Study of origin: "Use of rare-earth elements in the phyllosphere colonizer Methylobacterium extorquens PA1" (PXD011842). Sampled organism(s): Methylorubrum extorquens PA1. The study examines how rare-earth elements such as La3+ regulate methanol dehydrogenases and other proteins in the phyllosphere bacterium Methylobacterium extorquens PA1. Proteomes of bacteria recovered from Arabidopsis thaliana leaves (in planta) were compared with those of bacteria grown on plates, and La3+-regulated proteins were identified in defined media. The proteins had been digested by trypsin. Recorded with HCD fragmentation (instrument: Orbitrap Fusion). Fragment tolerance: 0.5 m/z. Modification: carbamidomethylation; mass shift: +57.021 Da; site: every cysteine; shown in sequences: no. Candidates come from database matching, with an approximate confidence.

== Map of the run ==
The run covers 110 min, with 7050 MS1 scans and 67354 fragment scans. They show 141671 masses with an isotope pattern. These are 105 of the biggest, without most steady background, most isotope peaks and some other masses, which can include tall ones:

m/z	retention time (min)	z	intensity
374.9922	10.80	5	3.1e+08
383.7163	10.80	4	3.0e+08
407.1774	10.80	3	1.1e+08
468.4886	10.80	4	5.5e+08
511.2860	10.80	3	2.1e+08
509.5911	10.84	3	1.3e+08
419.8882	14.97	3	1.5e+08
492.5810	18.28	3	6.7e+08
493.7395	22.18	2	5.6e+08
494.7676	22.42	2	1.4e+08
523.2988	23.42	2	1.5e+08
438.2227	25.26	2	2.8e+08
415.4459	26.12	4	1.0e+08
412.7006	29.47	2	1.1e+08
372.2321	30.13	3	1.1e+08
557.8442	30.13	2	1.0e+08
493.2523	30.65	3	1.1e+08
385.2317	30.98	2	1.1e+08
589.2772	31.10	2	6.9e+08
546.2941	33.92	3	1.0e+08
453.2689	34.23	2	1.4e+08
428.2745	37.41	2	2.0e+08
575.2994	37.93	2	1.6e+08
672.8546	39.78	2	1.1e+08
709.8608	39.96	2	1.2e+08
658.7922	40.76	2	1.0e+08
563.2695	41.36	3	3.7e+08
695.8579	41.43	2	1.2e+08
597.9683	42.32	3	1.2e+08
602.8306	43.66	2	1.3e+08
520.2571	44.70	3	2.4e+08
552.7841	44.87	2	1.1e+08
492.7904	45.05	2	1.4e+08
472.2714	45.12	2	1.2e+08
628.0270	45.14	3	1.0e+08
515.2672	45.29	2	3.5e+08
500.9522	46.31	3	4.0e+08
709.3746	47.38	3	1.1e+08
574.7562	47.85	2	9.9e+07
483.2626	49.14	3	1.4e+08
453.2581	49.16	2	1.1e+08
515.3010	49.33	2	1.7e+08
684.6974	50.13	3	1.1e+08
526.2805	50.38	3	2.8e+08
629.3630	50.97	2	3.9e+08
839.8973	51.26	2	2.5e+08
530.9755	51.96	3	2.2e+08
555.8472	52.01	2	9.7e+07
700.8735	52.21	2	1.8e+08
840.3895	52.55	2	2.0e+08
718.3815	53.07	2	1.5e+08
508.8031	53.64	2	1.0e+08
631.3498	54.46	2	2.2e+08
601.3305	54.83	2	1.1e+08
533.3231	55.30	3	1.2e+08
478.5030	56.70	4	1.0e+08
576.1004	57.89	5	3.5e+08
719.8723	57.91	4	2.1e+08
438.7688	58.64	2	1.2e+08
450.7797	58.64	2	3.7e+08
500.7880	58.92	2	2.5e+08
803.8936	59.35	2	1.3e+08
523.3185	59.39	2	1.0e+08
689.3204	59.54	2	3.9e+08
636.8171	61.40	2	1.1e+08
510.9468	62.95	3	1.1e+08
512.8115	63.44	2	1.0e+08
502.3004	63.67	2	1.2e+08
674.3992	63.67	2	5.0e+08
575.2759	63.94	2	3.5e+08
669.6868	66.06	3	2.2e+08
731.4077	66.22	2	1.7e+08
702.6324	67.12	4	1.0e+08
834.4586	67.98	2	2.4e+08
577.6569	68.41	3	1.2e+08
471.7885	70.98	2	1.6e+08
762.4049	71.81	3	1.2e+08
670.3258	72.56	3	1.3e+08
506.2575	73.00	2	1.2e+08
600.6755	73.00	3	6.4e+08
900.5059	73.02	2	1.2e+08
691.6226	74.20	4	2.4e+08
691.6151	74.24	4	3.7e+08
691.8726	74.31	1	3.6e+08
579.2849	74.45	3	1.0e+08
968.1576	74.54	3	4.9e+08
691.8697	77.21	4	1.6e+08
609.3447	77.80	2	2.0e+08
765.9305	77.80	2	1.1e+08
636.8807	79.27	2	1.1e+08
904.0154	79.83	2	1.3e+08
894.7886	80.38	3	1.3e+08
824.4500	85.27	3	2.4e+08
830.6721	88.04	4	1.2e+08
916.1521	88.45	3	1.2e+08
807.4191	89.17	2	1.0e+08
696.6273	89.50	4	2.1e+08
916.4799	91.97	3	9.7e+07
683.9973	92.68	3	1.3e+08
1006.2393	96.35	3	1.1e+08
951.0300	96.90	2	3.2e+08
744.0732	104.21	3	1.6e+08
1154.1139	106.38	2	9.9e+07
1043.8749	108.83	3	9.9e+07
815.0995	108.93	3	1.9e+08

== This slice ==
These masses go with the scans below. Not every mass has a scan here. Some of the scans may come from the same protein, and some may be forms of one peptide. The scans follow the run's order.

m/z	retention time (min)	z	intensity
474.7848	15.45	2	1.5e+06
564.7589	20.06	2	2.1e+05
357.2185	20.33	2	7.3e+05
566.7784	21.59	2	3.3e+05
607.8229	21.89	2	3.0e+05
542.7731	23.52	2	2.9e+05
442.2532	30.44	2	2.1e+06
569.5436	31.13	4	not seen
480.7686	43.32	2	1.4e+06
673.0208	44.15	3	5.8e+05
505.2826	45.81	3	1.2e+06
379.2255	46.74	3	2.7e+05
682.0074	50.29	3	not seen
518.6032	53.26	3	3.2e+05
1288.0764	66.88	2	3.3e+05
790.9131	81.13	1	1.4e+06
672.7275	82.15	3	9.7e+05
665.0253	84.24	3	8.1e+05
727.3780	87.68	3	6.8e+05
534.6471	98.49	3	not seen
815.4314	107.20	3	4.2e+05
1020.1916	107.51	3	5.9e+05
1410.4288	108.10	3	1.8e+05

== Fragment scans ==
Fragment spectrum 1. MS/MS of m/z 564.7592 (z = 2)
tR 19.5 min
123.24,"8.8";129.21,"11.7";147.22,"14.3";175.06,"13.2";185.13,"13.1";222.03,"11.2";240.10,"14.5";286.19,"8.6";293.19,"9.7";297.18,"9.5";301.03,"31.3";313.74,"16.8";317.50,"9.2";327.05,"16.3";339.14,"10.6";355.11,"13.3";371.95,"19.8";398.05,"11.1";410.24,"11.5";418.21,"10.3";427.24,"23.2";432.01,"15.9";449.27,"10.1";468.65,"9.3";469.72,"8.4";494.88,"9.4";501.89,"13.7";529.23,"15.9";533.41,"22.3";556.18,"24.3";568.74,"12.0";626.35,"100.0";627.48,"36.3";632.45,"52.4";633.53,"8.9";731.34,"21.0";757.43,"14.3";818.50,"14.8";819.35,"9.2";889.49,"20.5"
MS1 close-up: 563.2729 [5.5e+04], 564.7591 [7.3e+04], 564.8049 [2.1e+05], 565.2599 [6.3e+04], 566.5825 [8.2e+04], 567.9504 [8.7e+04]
Rank 1: ANDAMPPAGER (near certain, 99%)
Annotated peaks: y1+ (175.06), y2-H2O+ (286.19), b3+ (301.03), y6++ (313.74), b4-NH3+ (355.11), b4+ (371.95), y4+ (432.01), y5+ (529.23), y6+ (626.35), y6+ isotope (627.48), y7+ (757.43)

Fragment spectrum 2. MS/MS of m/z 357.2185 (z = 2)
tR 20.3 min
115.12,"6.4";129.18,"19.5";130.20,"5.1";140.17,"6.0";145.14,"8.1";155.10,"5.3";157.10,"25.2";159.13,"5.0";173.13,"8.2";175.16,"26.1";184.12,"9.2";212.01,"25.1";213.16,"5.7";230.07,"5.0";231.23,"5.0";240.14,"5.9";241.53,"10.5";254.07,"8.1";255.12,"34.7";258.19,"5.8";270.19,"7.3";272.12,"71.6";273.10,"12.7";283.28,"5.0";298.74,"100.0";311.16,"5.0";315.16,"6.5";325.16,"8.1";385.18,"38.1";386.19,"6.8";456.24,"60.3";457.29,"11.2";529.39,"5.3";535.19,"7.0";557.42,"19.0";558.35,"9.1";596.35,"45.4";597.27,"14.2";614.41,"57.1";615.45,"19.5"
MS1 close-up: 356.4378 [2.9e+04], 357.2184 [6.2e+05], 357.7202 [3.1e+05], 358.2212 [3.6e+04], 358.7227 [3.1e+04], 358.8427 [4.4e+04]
Rank 1: VGTAIPR (near certain, 99%)
Annotated peaks: a2+ (129.18), b2+ (157.10), y1+ (175.16), a3+ (230.07), b3-H2O+ (240.14), y2-H2O+ (254.07), b3+ (258.19), y2+ (272.12), b4-H2O+ (311.16), y3+ (385.18), y3+ isotope (386.19), y4+ (456.24), y4+ isotope (457.29), y5+ (557.42), y5+ isotope (558.35), y6+ (614.41), y6+ isotope (615.45)

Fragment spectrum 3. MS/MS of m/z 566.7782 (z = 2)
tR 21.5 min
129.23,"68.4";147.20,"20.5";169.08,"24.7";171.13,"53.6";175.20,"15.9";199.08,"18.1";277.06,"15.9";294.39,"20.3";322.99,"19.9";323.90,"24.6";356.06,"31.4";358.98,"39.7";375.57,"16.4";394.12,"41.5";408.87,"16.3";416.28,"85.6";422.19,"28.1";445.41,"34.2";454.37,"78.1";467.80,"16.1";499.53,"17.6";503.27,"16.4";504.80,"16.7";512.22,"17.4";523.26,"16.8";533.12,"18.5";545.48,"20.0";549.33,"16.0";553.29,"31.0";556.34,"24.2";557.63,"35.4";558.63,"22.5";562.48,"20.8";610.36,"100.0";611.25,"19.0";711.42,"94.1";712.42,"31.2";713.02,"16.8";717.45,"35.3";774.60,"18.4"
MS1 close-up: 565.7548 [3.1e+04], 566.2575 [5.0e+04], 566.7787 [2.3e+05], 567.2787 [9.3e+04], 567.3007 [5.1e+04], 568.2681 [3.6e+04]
Rank 1: (pyro)-QNPVTGHGPSR (near certain, 99%)
Annotated peaks: y1+ (175.20), y7++ (356.06), y4+ (416.28), b4+ (422.19), y9++ (454.37), b5+ (523.26), y5+ (553.29), parent-H2O++ (557.63), y6+ (610.36), y6+ isotope (611.25), y7+ (711.42), y7+ isotope (712.42), b7+ (717.45)

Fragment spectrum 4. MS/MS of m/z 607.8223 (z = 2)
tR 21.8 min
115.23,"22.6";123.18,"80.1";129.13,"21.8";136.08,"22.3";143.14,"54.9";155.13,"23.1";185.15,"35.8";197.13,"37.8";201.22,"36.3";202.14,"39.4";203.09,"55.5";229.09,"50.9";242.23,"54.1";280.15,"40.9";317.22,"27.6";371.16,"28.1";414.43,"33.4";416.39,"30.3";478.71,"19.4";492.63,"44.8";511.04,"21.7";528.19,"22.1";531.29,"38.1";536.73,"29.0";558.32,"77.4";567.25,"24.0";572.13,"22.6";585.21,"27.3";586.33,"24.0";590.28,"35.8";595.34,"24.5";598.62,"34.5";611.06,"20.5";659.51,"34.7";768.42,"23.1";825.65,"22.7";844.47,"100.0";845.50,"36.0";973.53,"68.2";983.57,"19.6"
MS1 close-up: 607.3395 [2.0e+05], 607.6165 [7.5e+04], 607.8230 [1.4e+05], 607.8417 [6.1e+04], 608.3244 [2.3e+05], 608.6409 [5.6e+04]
Rank 1: AAVEGQQDVVAK (near certain, 99%)
Annotated peaks: a2+ (115.23), y1-H2O+ (129.13), b2+ (143.14), b3+ (242.23), y3+ (317.22), b4+ (371.16), y4+ (416.39), y5+ (531.29), y10++ (536.73), parent-H2O++ (598.62), y6+ (659.51), y8+ (844.47), y8+ isotope (845.50), y9+ (973.53)

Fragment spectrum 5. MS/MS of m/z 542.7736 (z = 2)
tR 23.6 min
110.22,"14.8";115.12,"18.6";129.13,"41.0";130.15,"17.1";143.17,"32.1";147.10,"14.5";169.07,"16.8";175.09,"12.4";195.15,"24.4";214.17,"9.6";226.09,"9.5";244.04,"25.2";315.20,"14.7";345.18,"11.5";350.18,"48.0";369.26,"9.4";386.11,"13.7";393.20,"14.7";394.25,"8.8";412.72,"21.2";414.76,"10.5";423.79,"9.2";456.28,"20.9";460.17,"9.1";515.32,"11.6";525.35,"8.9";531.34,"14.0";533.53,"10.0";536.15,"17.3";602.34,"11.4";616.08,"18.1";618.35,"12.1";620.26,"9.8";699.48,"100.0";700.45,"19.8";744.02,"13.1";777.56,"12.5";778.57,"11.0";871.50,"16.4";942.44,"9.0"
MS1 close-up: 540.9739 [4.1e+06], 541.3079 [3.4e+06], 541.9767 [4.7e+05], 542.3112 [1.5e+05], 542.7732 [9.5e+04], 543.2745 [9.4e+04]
Rank 1: AAAGDPAADVAR (near certain, 99%)
Annotated peaks: a2+ (115.12), b2+ (143.17), y1+ (175.09), b3+ (214.17), y3+ (345.18), y7++ (350.18), b5+ (386.11), y4+ (460.17), y5+ (531.34), y6+ (602.34), y7+ (699.48), y7+ isotope (700.45), y9+ (871.50), y10+ (942.44)

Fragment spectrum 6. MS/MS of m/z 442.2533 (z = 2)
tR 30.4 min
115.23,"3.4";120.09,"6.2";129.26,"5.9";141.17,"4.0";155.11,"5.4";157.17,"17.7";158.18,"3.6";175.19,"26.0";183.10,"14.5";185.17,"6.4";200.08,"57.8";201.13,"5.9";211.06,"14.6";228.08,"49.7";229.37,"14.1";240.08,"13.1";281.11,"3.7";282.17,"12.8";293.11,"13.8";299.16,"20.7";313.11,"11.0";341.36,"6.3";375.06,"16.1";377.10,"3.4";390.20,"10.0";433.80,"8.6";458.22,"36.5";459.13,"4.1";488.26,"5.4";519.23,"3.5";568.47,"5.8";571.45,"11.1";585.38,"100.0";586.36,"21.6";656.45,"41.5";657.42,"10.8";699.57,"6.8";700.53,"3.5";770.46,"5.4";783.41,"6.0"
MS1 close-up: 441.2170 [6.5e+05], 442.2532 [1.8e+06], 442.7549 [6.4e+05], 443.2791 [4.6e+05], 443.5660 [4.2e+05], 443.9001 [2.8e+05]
Rank 1: NLAPIAER (near certain, 99%)
Annotated peaks: y1-H2O+ (157.17), y1+ (175.19), a2+ (200.08), b2-NH3+ (211.06), b2+ (228.08), b3-H2O+ (281.11), b3-NH3+ (282.17), y5++ (293.11), b3+ (299.16), y3+ (375.06), y4+ (488.26), y5-NH3+ (568.47), y5+ (585.38), y5+ isotope (586.36), y6+ (656.45), y6+ isotope (657.42)

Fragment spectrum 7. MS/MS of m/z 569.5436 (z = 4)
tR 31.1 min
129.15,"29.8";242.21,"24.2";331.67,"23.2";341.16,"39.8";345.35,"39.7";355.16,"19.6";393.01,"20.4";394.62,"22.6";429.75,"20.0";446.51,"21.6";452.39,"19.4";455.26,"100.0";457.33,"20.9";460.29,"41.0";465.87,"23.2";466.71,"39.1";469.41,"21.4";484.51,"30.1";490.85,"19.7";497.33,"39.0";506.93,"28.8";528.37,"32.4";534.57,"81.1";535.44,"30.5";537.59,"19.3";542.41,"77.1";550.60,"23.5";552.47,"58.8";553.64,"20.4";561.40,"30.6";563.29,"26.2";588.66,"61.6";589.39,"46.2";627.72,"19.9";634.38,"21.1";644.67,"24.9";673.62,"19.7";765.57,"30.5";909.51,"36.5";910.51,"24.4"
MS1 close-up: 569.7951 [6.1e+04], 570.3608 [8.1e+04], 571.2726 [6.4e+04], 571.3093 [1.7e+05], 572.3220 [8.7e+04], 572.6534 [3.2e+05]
Rank 1: IQHAIHACPAPGLPSQHDGLR (very likely, 90%)
Annotated peaks: b2+ (242.21), y3+ (345.35), y11+++ (393.01), y8++ (455.26), y4+ (460.29), b10++ (550.60), b5+ (563.29), y11++ (588.66), b18+++ (644.67), y8+ (909.51), y8+ isotope (910.51)

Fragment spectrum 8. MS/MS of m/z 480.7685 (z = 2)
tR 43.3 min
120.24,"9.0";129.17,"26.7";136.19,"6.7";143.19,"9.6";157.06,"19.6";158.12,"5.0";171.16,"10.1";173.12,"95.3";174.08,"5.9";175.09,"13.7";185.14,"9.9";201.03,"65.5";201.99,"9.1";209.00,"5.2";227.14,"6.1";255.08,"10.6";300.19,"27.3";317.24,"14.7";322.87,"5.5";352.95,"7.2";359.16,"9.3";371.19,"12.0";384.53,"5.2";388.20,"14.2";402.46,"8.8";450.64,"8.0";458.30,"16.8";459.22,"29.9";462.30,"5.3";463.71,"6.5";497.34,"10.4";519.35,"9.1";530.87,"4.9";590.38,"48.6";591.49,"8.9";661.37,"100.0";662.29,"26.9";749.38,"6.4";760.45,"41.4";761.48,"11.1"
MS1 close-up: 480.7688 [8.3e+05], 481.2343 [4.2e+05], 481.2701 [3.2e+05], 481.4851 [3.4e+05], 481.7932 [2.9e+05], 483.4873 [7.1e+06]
Rank 1: SLVAMAAAAR (near certain, 99%)
Annotated peaks: y1-H2O+ (157.06), a2+ (173.12), y1+ (175.09), b2+ (201.03), b3+ (300.19), y3+ (317.24), b4+ (371.19), y4+ (388.20), y5+ (459.22), y6+ (590.38), y6+ isotope (591.49), y7+ (661.37), y7+ isotope (662.29), y8+ (760.45), y8+ isotope (761.48)

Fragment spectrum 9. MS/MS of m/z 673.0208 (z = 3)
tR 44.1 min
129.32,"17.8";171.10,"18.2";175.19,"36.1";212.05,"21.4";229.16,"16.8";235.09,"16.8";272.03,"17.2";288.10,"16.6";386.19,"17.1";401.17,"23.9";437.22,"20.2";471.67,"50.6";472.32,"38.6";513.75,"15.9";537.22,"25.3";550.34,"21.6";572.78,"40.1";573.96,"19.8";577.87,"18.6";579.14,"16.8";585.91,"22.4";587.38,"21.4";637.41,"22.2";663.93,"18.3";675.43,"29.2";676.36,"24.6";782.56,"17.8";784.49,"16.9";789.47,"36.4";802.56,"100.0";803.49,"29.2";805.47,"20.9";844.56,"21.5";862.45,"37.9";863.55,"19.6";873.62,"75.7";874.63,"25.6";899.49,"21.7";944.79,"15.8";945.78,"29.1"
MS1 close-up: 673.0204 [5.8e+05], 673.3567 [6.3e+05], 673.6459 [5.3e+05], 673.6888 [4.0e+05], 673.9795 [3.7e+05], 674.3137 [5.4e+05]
Rank 1: TTPHLSPAGPNAAQSDAIIR (near certain, 99%)
Annotated peaks: y1+ (175.19), y2+ (288.10), b4+ (437.22), y4+ (472.32), b11++ (537.22), b5+ (550.34), b12++ (572.78), y5+ (587.38), b6+ (637.41), y7-H2O+ (784.49), y7+ (802.56), y7+ isotope (803.49), b8+ (805.47), b9-H2O+ (844.56), b9+ (862.45), b9+ isotope (863.55), y8+ (873.62), y8+ isotope (874.63)

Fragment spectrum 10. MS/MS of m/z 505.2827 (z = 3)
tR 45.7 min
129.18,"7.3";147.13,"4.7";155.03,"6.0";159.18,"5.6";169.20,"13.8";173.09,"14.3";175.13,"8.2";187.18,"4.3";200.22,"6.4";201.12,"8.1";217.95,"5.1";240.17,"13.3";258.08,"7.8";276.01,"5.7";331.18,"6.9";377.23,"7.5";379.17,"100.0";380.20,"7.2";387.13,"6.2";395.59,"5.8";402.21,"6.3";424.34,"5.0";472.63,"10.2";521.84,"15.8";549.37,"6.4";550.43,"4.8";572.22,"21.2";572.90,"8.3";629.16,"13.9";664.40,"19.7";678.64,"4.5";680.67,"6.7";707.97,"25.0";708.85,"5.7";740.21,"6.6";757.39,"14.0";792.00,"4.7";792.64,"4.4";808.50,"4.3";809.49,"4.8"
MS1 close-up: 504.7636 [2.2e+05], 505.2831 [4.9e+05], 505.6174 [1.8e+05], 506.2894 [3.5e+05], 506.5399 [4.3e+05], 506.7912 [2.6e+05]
Rank 1: VSALTGLDPETVRR (near certain, 99%)
Annotated peaks: a2+ (159.18), y1+ (175.13), b2+ (187.18), b3-H2O+ (240.17), b3+ (258.08), y2+ (331.18), b8++ (379.17), y13+++ (472.63), y9++ (521.84), y10++ (572.22), y11++ (629.16), y12++ (664.40), y13++ (707.97), y6+ or b8+ (757.39)

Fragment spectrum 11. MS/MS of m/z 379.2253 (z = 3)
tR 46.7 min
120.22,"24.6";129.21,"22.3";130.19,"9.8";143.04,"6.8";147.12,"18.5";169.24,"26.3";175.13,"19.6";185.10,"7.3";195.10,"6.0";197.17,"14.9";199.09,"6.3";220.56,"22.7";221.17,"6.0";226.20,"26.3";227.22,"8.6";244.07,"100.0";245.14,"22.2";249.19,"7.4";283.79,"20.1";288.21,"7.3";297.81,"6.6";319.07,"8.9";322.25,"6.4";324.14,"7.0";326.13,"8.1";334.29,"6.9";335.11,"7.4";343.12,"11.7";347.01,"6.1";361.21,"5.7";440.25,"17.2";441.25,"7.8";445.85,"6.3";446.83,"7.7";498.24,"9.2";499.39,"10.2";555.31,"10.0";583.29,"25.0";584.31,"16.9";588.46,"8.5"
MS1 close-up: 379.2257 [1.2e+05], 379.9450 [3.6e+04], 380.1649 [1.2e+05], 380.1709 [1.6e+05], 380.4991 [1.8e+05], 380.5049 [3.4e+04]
Rank 1: LAHGFGLPVPK (near certain, 99%)
Annotated peaks: y1+ (147.12), b2+ (185.10), y2+ (244.07), b3+ (322.25), y3-NH3+ (326.13), y3+ (343.12), b4-H2O+ (361.21), y4+ (440.25), b9++ (446.83), b6+ (583.29)

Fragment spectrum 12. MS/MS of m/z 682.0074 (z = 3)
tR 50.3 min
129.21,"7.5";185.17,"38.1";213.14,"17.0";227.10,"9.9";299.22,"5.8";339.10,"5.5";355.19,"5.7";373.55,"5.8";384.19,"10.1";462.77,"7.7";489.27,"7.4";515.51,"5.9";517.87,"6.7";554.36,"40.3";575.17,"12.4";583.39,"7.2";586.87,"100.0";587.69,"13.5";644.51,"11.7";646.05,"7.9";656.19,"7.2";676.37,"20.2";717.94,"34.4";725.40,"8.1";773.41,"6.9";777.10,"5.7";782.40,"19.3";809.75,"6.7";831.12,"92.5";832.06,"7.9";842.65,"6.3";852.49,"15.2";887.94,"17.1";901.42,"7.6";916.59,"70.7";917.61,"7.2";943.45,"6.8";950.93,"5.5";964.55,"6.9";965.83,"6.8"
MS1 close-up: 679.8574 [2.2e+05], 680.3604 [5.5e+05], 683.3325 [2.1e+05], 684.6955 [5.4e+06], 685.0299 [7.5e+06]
Rank 1: LVGNPEFDPEAEGSSAIRR (near certain, 99%)
Annotated peaks: a2+ (185.17), b2+ (213.14), b4+ (384.19), y4+ (515.51), y15+++ (554.36), y11++ (586.87), y12++ or y18+++ (644.51), parent-H2O+++ (676.37), y13++ (717.94), y14-H2O++ (773.41), y14++ (782.40), y15++ (831.12), y16++ (887.94), y17++ (916.59), y18++ (965.83)

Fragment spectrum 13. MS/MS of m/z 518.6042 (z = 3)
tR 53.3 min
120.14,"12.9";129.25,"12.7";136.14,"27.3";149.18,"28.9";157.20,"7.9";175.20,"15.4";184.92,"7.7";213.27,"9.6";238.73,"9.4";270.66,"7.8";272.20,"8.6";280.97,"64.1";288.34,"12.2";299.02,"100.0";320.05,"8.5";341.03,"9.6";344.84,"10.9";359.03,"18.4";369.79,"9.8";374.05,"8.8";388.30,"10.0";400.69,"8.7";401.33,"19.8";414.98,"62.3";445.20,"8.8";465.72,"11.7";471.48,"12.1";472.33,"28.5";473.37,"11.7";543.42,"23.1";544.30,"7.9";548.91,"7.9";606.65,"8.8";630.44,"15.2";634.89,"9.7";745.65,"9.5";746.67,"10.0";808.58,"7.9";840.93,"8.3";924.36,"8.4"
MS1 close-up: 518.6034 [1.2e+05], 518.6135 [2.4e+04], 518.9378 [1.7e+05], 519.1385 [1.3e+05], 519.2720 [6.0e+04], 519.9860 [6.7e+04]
Rank 1: KGFPESYDSAALLR (near certain, 99%)
Annotated peaks: imm(F) (120.14), imm(Y) (136.14), y1-H2O+ (157.20), y1+ (175.20), y5++ (272.20), y2+ (288.34), y3+ (401.33), y4+ (472.33), y4+ isotope (473.37), y5+ (543.42), y5+ isotope (544.30), y6+ (630.44), b8+ (924.36)

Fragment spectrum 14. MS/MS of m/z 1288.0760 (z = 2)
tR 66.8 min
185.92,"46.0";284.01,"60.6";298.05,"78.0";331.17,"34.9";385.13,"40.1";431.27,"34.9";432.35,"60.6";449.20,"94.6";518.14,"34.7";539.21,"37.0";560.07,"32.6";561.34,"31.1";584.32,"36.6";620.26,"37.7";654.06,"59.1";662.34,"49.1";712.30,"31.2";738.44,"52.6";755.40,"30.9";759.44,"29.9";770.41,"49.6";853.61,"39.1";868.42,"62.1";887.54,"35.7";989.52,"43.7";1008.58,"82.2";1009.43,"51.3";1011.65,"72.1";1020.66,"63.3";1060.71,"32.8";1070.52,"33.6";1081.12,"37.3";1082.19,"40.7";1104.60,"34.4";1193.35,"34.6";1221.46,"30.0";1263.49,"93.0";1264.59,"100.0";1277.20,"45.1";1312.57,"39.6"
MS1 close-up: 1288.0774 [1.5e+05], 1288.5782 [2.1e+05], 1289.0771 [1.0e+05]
Rank 1: IGAPAESAQADETAPASPADFETSGNA (toss-up, 60%)
Annotated peaks: y5+ (449.20), b6+ (539.21), y10+ (1008.58), y10+ isotope (1009.43), b11+ (1011.65), y13+ (1263.49), b14+ (1312.57)

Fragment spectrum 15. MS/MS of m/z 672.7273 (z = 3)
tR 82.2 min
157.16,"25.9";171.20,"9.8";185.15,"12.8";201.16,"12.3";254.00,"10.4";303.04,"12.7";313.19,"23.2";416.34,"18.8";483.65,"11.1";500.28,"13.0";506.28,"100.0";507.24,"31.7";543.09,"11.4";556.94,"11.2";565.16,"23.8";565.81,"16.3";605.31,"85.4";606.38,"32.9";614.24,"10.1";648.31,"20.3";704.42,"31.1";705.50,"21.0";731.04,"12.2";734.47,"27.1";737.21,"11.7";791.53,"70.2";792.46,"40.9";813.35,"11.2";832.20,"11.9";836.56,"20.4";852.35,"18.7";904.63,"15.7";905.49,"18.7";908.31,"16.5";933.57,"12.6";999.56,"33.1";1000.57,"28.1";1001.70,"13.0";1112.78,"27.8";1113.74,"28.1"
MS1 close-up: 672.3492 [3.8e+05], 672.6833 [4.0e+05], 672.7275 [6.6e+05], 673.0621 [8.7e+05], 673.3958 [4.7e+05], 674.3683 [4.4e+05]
Rank 1: SVSLHPLPPAILSVVPAYR (very likely, 90%)
Annotated peaks: y1-H2O+ (157.16), b8++ (416.34), b10++ or y9-H2O++ (500.28), y4+ (506.28), y4+ isotope (507.24), b11++ (556.94), y5+ (605.31), y5+ isotope (606.38), y6+ (704.42), b7+ (734.47), y7+ (791.53), y7+ isotope (792.46), y8+ (904.63), b10+ (999.56), b11+ (1112.78)

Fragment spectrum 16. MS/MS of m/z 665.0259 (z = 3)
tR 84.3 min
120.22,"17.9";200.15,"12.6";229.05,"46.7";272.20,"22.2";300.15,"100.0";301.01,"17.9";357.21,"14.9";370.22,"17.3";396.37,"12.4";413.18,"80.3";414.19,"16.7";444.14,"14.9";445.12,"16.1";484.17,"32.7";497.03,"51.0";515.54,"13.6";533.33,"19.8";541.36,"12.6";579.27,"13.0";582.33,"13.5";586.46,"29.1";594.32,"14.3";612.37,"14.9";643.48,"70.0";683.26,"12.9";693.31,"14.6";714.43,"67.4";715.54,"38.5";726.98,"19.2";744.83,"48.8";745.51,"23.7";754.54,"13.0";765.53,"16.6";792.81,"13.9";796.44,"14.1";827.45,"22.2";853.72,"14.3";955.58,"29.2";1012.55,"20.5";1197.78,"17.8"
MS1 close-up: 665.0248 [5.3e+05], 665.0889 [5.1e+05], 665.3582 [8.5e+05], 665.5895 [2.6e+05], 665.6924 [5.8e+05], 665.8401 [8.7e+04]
Rank 1: no peptide assigned

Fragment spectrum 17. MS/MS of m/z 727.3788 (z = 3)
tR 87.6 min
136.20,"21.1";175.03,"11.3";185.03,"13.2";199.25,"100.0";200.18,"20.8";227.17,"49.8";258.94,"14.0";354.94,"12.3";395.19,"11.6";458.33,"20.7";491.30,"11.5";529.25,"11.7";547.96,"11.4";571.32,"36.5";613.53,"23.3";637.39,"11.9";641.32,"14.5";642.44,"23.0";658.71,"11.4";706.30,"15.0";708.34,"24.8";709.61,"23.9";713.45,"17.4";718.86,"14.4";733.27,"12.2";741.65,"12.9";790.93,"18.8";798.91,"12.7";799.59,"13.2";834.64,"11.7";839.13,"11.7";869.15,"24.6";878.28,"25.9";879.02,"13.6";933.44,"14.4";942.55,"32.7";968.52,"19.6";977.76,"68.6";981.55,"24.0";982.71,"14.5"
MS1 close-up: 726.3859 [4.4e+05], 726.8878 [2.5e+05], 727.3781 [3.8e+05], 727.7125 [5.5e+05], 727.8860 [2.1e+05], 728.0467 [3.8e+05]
Rank 1: IIAQGTIEEMLASDHPWLR (near certain, 99%)
Annotated peaks: y1+ (175.03), a2+ (199.25), b2+ (227.17), y5++ (354.94), y8++ (491.30), y9++ (547.96), y4+ (571.32), y10++ (613.53), y5+ (708.34), y13++ (798.91), y15++ (878.28), y17++ (977.76), y8+ (981.55), y8+ isotope (982.71)

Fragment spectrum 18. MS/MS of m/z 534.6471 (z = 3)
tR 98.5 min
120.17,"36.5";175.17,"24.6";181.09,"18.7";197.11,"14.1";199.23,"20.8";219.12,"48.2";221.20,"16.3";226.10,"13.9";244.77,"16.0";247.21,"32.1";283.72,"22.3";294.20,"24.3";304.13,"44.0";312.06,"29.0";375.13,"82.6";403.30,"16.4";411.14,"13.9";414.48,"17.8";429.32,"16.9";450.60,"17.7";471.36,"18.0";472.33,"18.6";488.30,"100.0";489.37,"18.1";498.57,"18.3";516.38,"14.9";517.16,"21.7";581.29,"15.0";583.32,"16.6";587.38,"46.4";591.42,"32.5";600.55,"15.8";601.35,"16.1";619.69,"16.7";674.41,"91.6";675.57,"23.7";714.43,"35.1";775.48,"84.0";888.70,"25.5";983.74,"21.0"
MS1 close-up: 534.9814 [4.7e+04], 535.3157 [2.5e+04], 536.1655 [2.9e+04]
Rank 1: VFGVPTILTSVIAER (near certain, 99%)
Annotated peaks: imm(F) (120.17), y1+ (175.17), a2+ (219.12), y4++ (244.77), b2+ (247.21), y5++ (294.20), y2+ or b3+ (304.13), y3+ (375.13), b4+ (403.30), b8++ (414.48), y4-NH3+ (471.36), a5+ (472.33), y4+ (488.30), y4+ isotope (489.37), b6-H2O+ (583.32), y5+ (587.38), y11-H2O++ (591.42), y11++ (600.55), b6+ (601.35), y6+ (674.41), y6+ isotope (675.57), b7+ or b14++ (714.43), y7+ (775.48)

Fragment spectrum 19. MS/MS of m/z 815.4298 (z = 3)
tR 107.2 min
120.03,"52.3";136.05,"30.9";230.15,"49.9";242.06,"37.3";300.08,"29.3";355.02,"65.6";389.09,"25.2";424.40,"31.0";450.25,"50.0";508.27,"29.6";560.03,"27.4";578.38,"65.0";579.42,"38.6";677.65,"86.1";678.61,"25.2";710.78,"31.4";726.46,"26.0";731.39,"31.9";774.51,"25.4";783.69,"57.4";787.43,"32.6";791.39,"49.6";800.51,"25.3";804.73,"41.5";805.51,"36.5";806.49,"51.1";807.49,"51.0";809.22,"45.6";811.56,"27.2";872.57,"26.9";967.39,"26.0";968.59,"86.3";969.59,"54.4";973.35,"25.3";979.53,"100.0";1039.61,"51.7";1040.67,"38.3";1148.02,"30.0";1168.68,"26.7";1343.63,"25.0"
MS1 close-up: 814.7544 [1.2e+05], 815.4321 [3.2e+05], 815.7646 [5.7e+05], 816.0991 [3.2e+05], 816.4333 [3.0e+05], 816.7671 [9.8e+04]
Rank 1: TQYLQNVLGFLQAYQVQFQR (very likely, 90%)
Annotated peaks: imm(F) (120.03), imm(Y) (136.05), b2+ (230.15), y3+ (450.25), y4+ (578.38), b6-NH3+ (731.39), y6-H2O+ (787.43), y6+ (805.51), b14-H2O++ (811.56), y7+ (968.59), y7+ isotope (969.59), y8+ (1039.61), y8+ isotope (1040.67)

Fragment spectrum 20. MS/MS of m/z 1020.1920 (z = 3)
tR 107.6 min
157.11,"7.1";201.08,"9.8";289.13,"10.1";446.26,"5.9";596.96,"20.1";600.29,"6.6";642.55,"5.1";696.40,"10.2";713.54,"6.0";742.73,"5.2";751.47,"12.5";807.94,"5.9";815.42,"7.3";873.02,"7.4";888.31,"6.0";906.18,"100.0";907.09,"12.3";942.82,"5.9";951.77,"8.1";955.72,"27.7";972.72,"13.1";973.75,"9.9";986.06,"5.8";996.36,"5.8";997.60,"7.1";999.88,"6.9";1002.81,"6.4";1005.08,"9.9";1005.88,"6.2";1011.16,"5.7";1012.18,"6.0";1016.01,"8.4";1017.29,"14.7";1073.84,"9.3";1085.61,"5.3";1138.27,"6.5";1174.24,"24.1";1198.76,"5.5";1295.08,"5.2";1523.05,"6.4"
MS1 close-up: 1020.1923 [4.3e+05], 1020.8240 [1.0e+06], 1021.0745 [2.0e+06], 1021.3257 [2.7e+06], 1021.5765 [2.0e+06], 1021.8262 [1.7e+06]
Rank 1: ALSAEQLAELMQADEMELIYLHLASLR (very likely, 90%)
Annotated peaks: y4+ (446.26), b6+ (600.29), y6+ (696.40), b7+ (713.54), y23+++ (906.18), y16++ (951.77), y8-NH3+ (955.72), y8+ (972.72), y8+ isotope (973.75), y17++ (1017.29), y18++ (1073.84), y9+ (1085.61), y19++ (1138.27), y10+ (1198.76)

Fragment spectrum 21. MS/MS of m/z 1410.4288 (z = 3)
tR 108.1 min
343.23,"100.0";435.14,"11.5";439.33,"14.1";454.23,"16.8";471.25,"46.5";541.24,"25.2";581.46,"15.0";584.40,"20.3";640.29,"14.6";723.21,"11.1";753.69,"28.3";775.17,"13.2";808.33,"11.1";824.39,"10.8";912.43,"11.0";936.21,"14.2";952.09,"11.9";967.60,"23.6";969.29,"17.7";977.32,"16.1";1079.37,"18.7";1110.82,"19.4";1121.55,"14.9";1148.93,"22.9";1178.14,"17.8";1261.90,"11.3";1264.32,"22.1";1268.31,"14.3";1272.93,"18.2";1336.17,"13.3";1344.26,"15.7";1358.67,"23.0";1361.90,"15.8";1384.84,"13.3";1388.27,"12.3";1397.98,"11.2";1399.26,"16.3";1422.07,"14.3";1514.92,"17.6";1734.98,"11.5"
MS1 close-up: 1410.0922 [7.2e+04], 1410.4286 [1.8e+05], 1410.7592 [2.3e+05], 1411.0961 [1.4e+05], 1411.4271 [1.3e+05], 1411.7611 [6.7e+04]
Rank 1: VAAPVYSHLVYDVVPGEEQVIESPDILIVEGLNVLQPAR picked at isotope +1 (toss-up, 60%)
Annotated peaks: y3+ (343.23), y4-NH3+ (454.23), y4+ (471.25), y5+ (584.40), y9+ (967.60), y20-H2O++ (1079.37), y34+++ (1264.32), y25++ (1358.67), y13+ (1422.07), y28++ (1514.92)

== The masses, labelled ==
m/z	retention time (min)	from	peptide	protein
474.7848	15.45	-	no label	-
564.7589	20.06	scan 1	ANDAMPPAGER	Pyridoxamine 5'-phosphate oxidase-related FMN-binding (B7KR77)
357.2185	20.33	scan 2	VGTAIPR	DUF1236 domain-containing protein (A0AAX3WHE4)
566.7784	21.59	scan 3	(pyro)-QNPVTGHGPSR	coaA
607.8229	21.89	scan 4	AAVEGQQDVVAK	Lipopolysaccharide biosynthesis protein (A0AAX3WKA7)
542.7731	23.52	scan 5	AAAGDPAADVAR	Putative phosphotransferase (A0A2N9AU37)
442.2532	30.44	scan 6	NLAPIAER	SapC family protein (A0AAX3WLK2)
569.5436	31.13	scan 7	IQHAIHACPAPGLPSQHDGLR	Putative phosphotransferase (A0A2N9AU37)
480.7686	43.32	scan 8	SLVAMAAAAR	Pyridoxamine 5'-phosphate oxidase-related FMN-binding (B7KR77)
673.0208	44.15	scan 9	TTPHLSPAGPNAAQSDAIIR	ABC transporter ATP-binding protein (A0AAX3WH43)
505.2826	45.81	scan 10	VSALTGLDPETVRR	Peptidase S10 (A0AAX3WHB3)
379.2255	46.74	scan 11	LAHGFGLPVPK	Putative phosphotransferase (A0A2N9AU37)
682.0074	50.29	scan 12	LVGNPEFDPEAEGSSAIRR	Lipopolysaccharide biosynthesis protein (A0AAX3WKA7)
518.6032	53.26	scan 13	KGFPESYDSAALLR	coaA
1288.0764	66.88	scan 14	IGAPAESAQADETAPASPADFETSGNA (uncertain)	SapC family protein (A0AAX3WLK2), if the peptide is right
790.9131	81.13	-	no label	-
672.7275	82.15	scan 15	SVSLHPLPPAILSVVPAYR	DUF1236 domain-containing protein (A0AAX3WHE4)
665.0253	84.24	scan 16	no label	-
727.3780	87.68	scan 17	IIAQGTIEEMLASDHPWLR	ABC transporter ATP-binding protein (A0AAX3WH43)
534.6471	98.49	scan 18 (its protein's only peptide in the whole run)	VFGVPTILTSVIAER	Hydrolase (A0AAX3WMH4) (rests on one peptide)
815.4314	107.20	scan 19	TQYLQNVLGFLQAYQVQFQR	SapC family protein (A0AAX3WLK2)
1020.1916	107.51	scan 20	ALSAEQLAELMQADEMELIYLHLASLR	SapC family protein (A0AAX3WLK2)
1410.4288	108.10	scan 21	VAAPVYSHLVYDVVPGEEQVIESPDILIVEGLNVLQPAR picked at isotope +1 (uncertain)	coaA, if the peptide is right

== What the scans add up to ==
- Scans 1 and 8: 2 peptides of Pyridoxamine 5'-phosphate oxidase-related FMN-binding (Mchl_1401, B7KR77, Methylorubrum extorquens). These scans cover residues 2-12 and 247-256 of its 271 residues.
- Scans 2 and 15: 2 peptides of DUF1236 domain-containing protein (KEC54_26790, A0AAX3WHE4, Methylorubrum extorquens). These scans cover residues 217-242 of its 269 residues.
- Scans 3 and 13: 2 peptides of Pantothenate kinase (coaA, A0A1P8QU02, Methylorubrum extorquens). These scans cover residues 17-27 and 165-178 of its 337 residues. Scan 21 may belong here too.
- Scans 4 and 12: 2 peptides of Lipopolysaccharide biosynthesis protein (KEC54_10505, A0AAX3WKA7, Methylorubrum extorquens). These scans cover residues 119-137 and 376-387 of its 804 residues.
- Scans 5, 7 and 11: 3 peptides of Putative phosphotransferase (TK0001_4221, A0A2N9AU37, Methylorubrum extorquens). These scans cover residues 63-73, 117-137 and 191-202 of its 308 residues.
- Scans 6, 19 and 20: 3 peptides of SapC family protein (KEC54_13510, A0AAX3WLK2, Methylorubrum extorquens). These scans cover residues 142-161 and 205-239 of its 266 residues. Scan 14 may belong here too.
- Scans 9 and 17: 2 peptides of ABC transporter ATP-binding protein (KEC54_04455, A0AAX3WH43, Methylorubrum extorquens). These scans cover residues 2-21 and 235-253 of its 278 residues.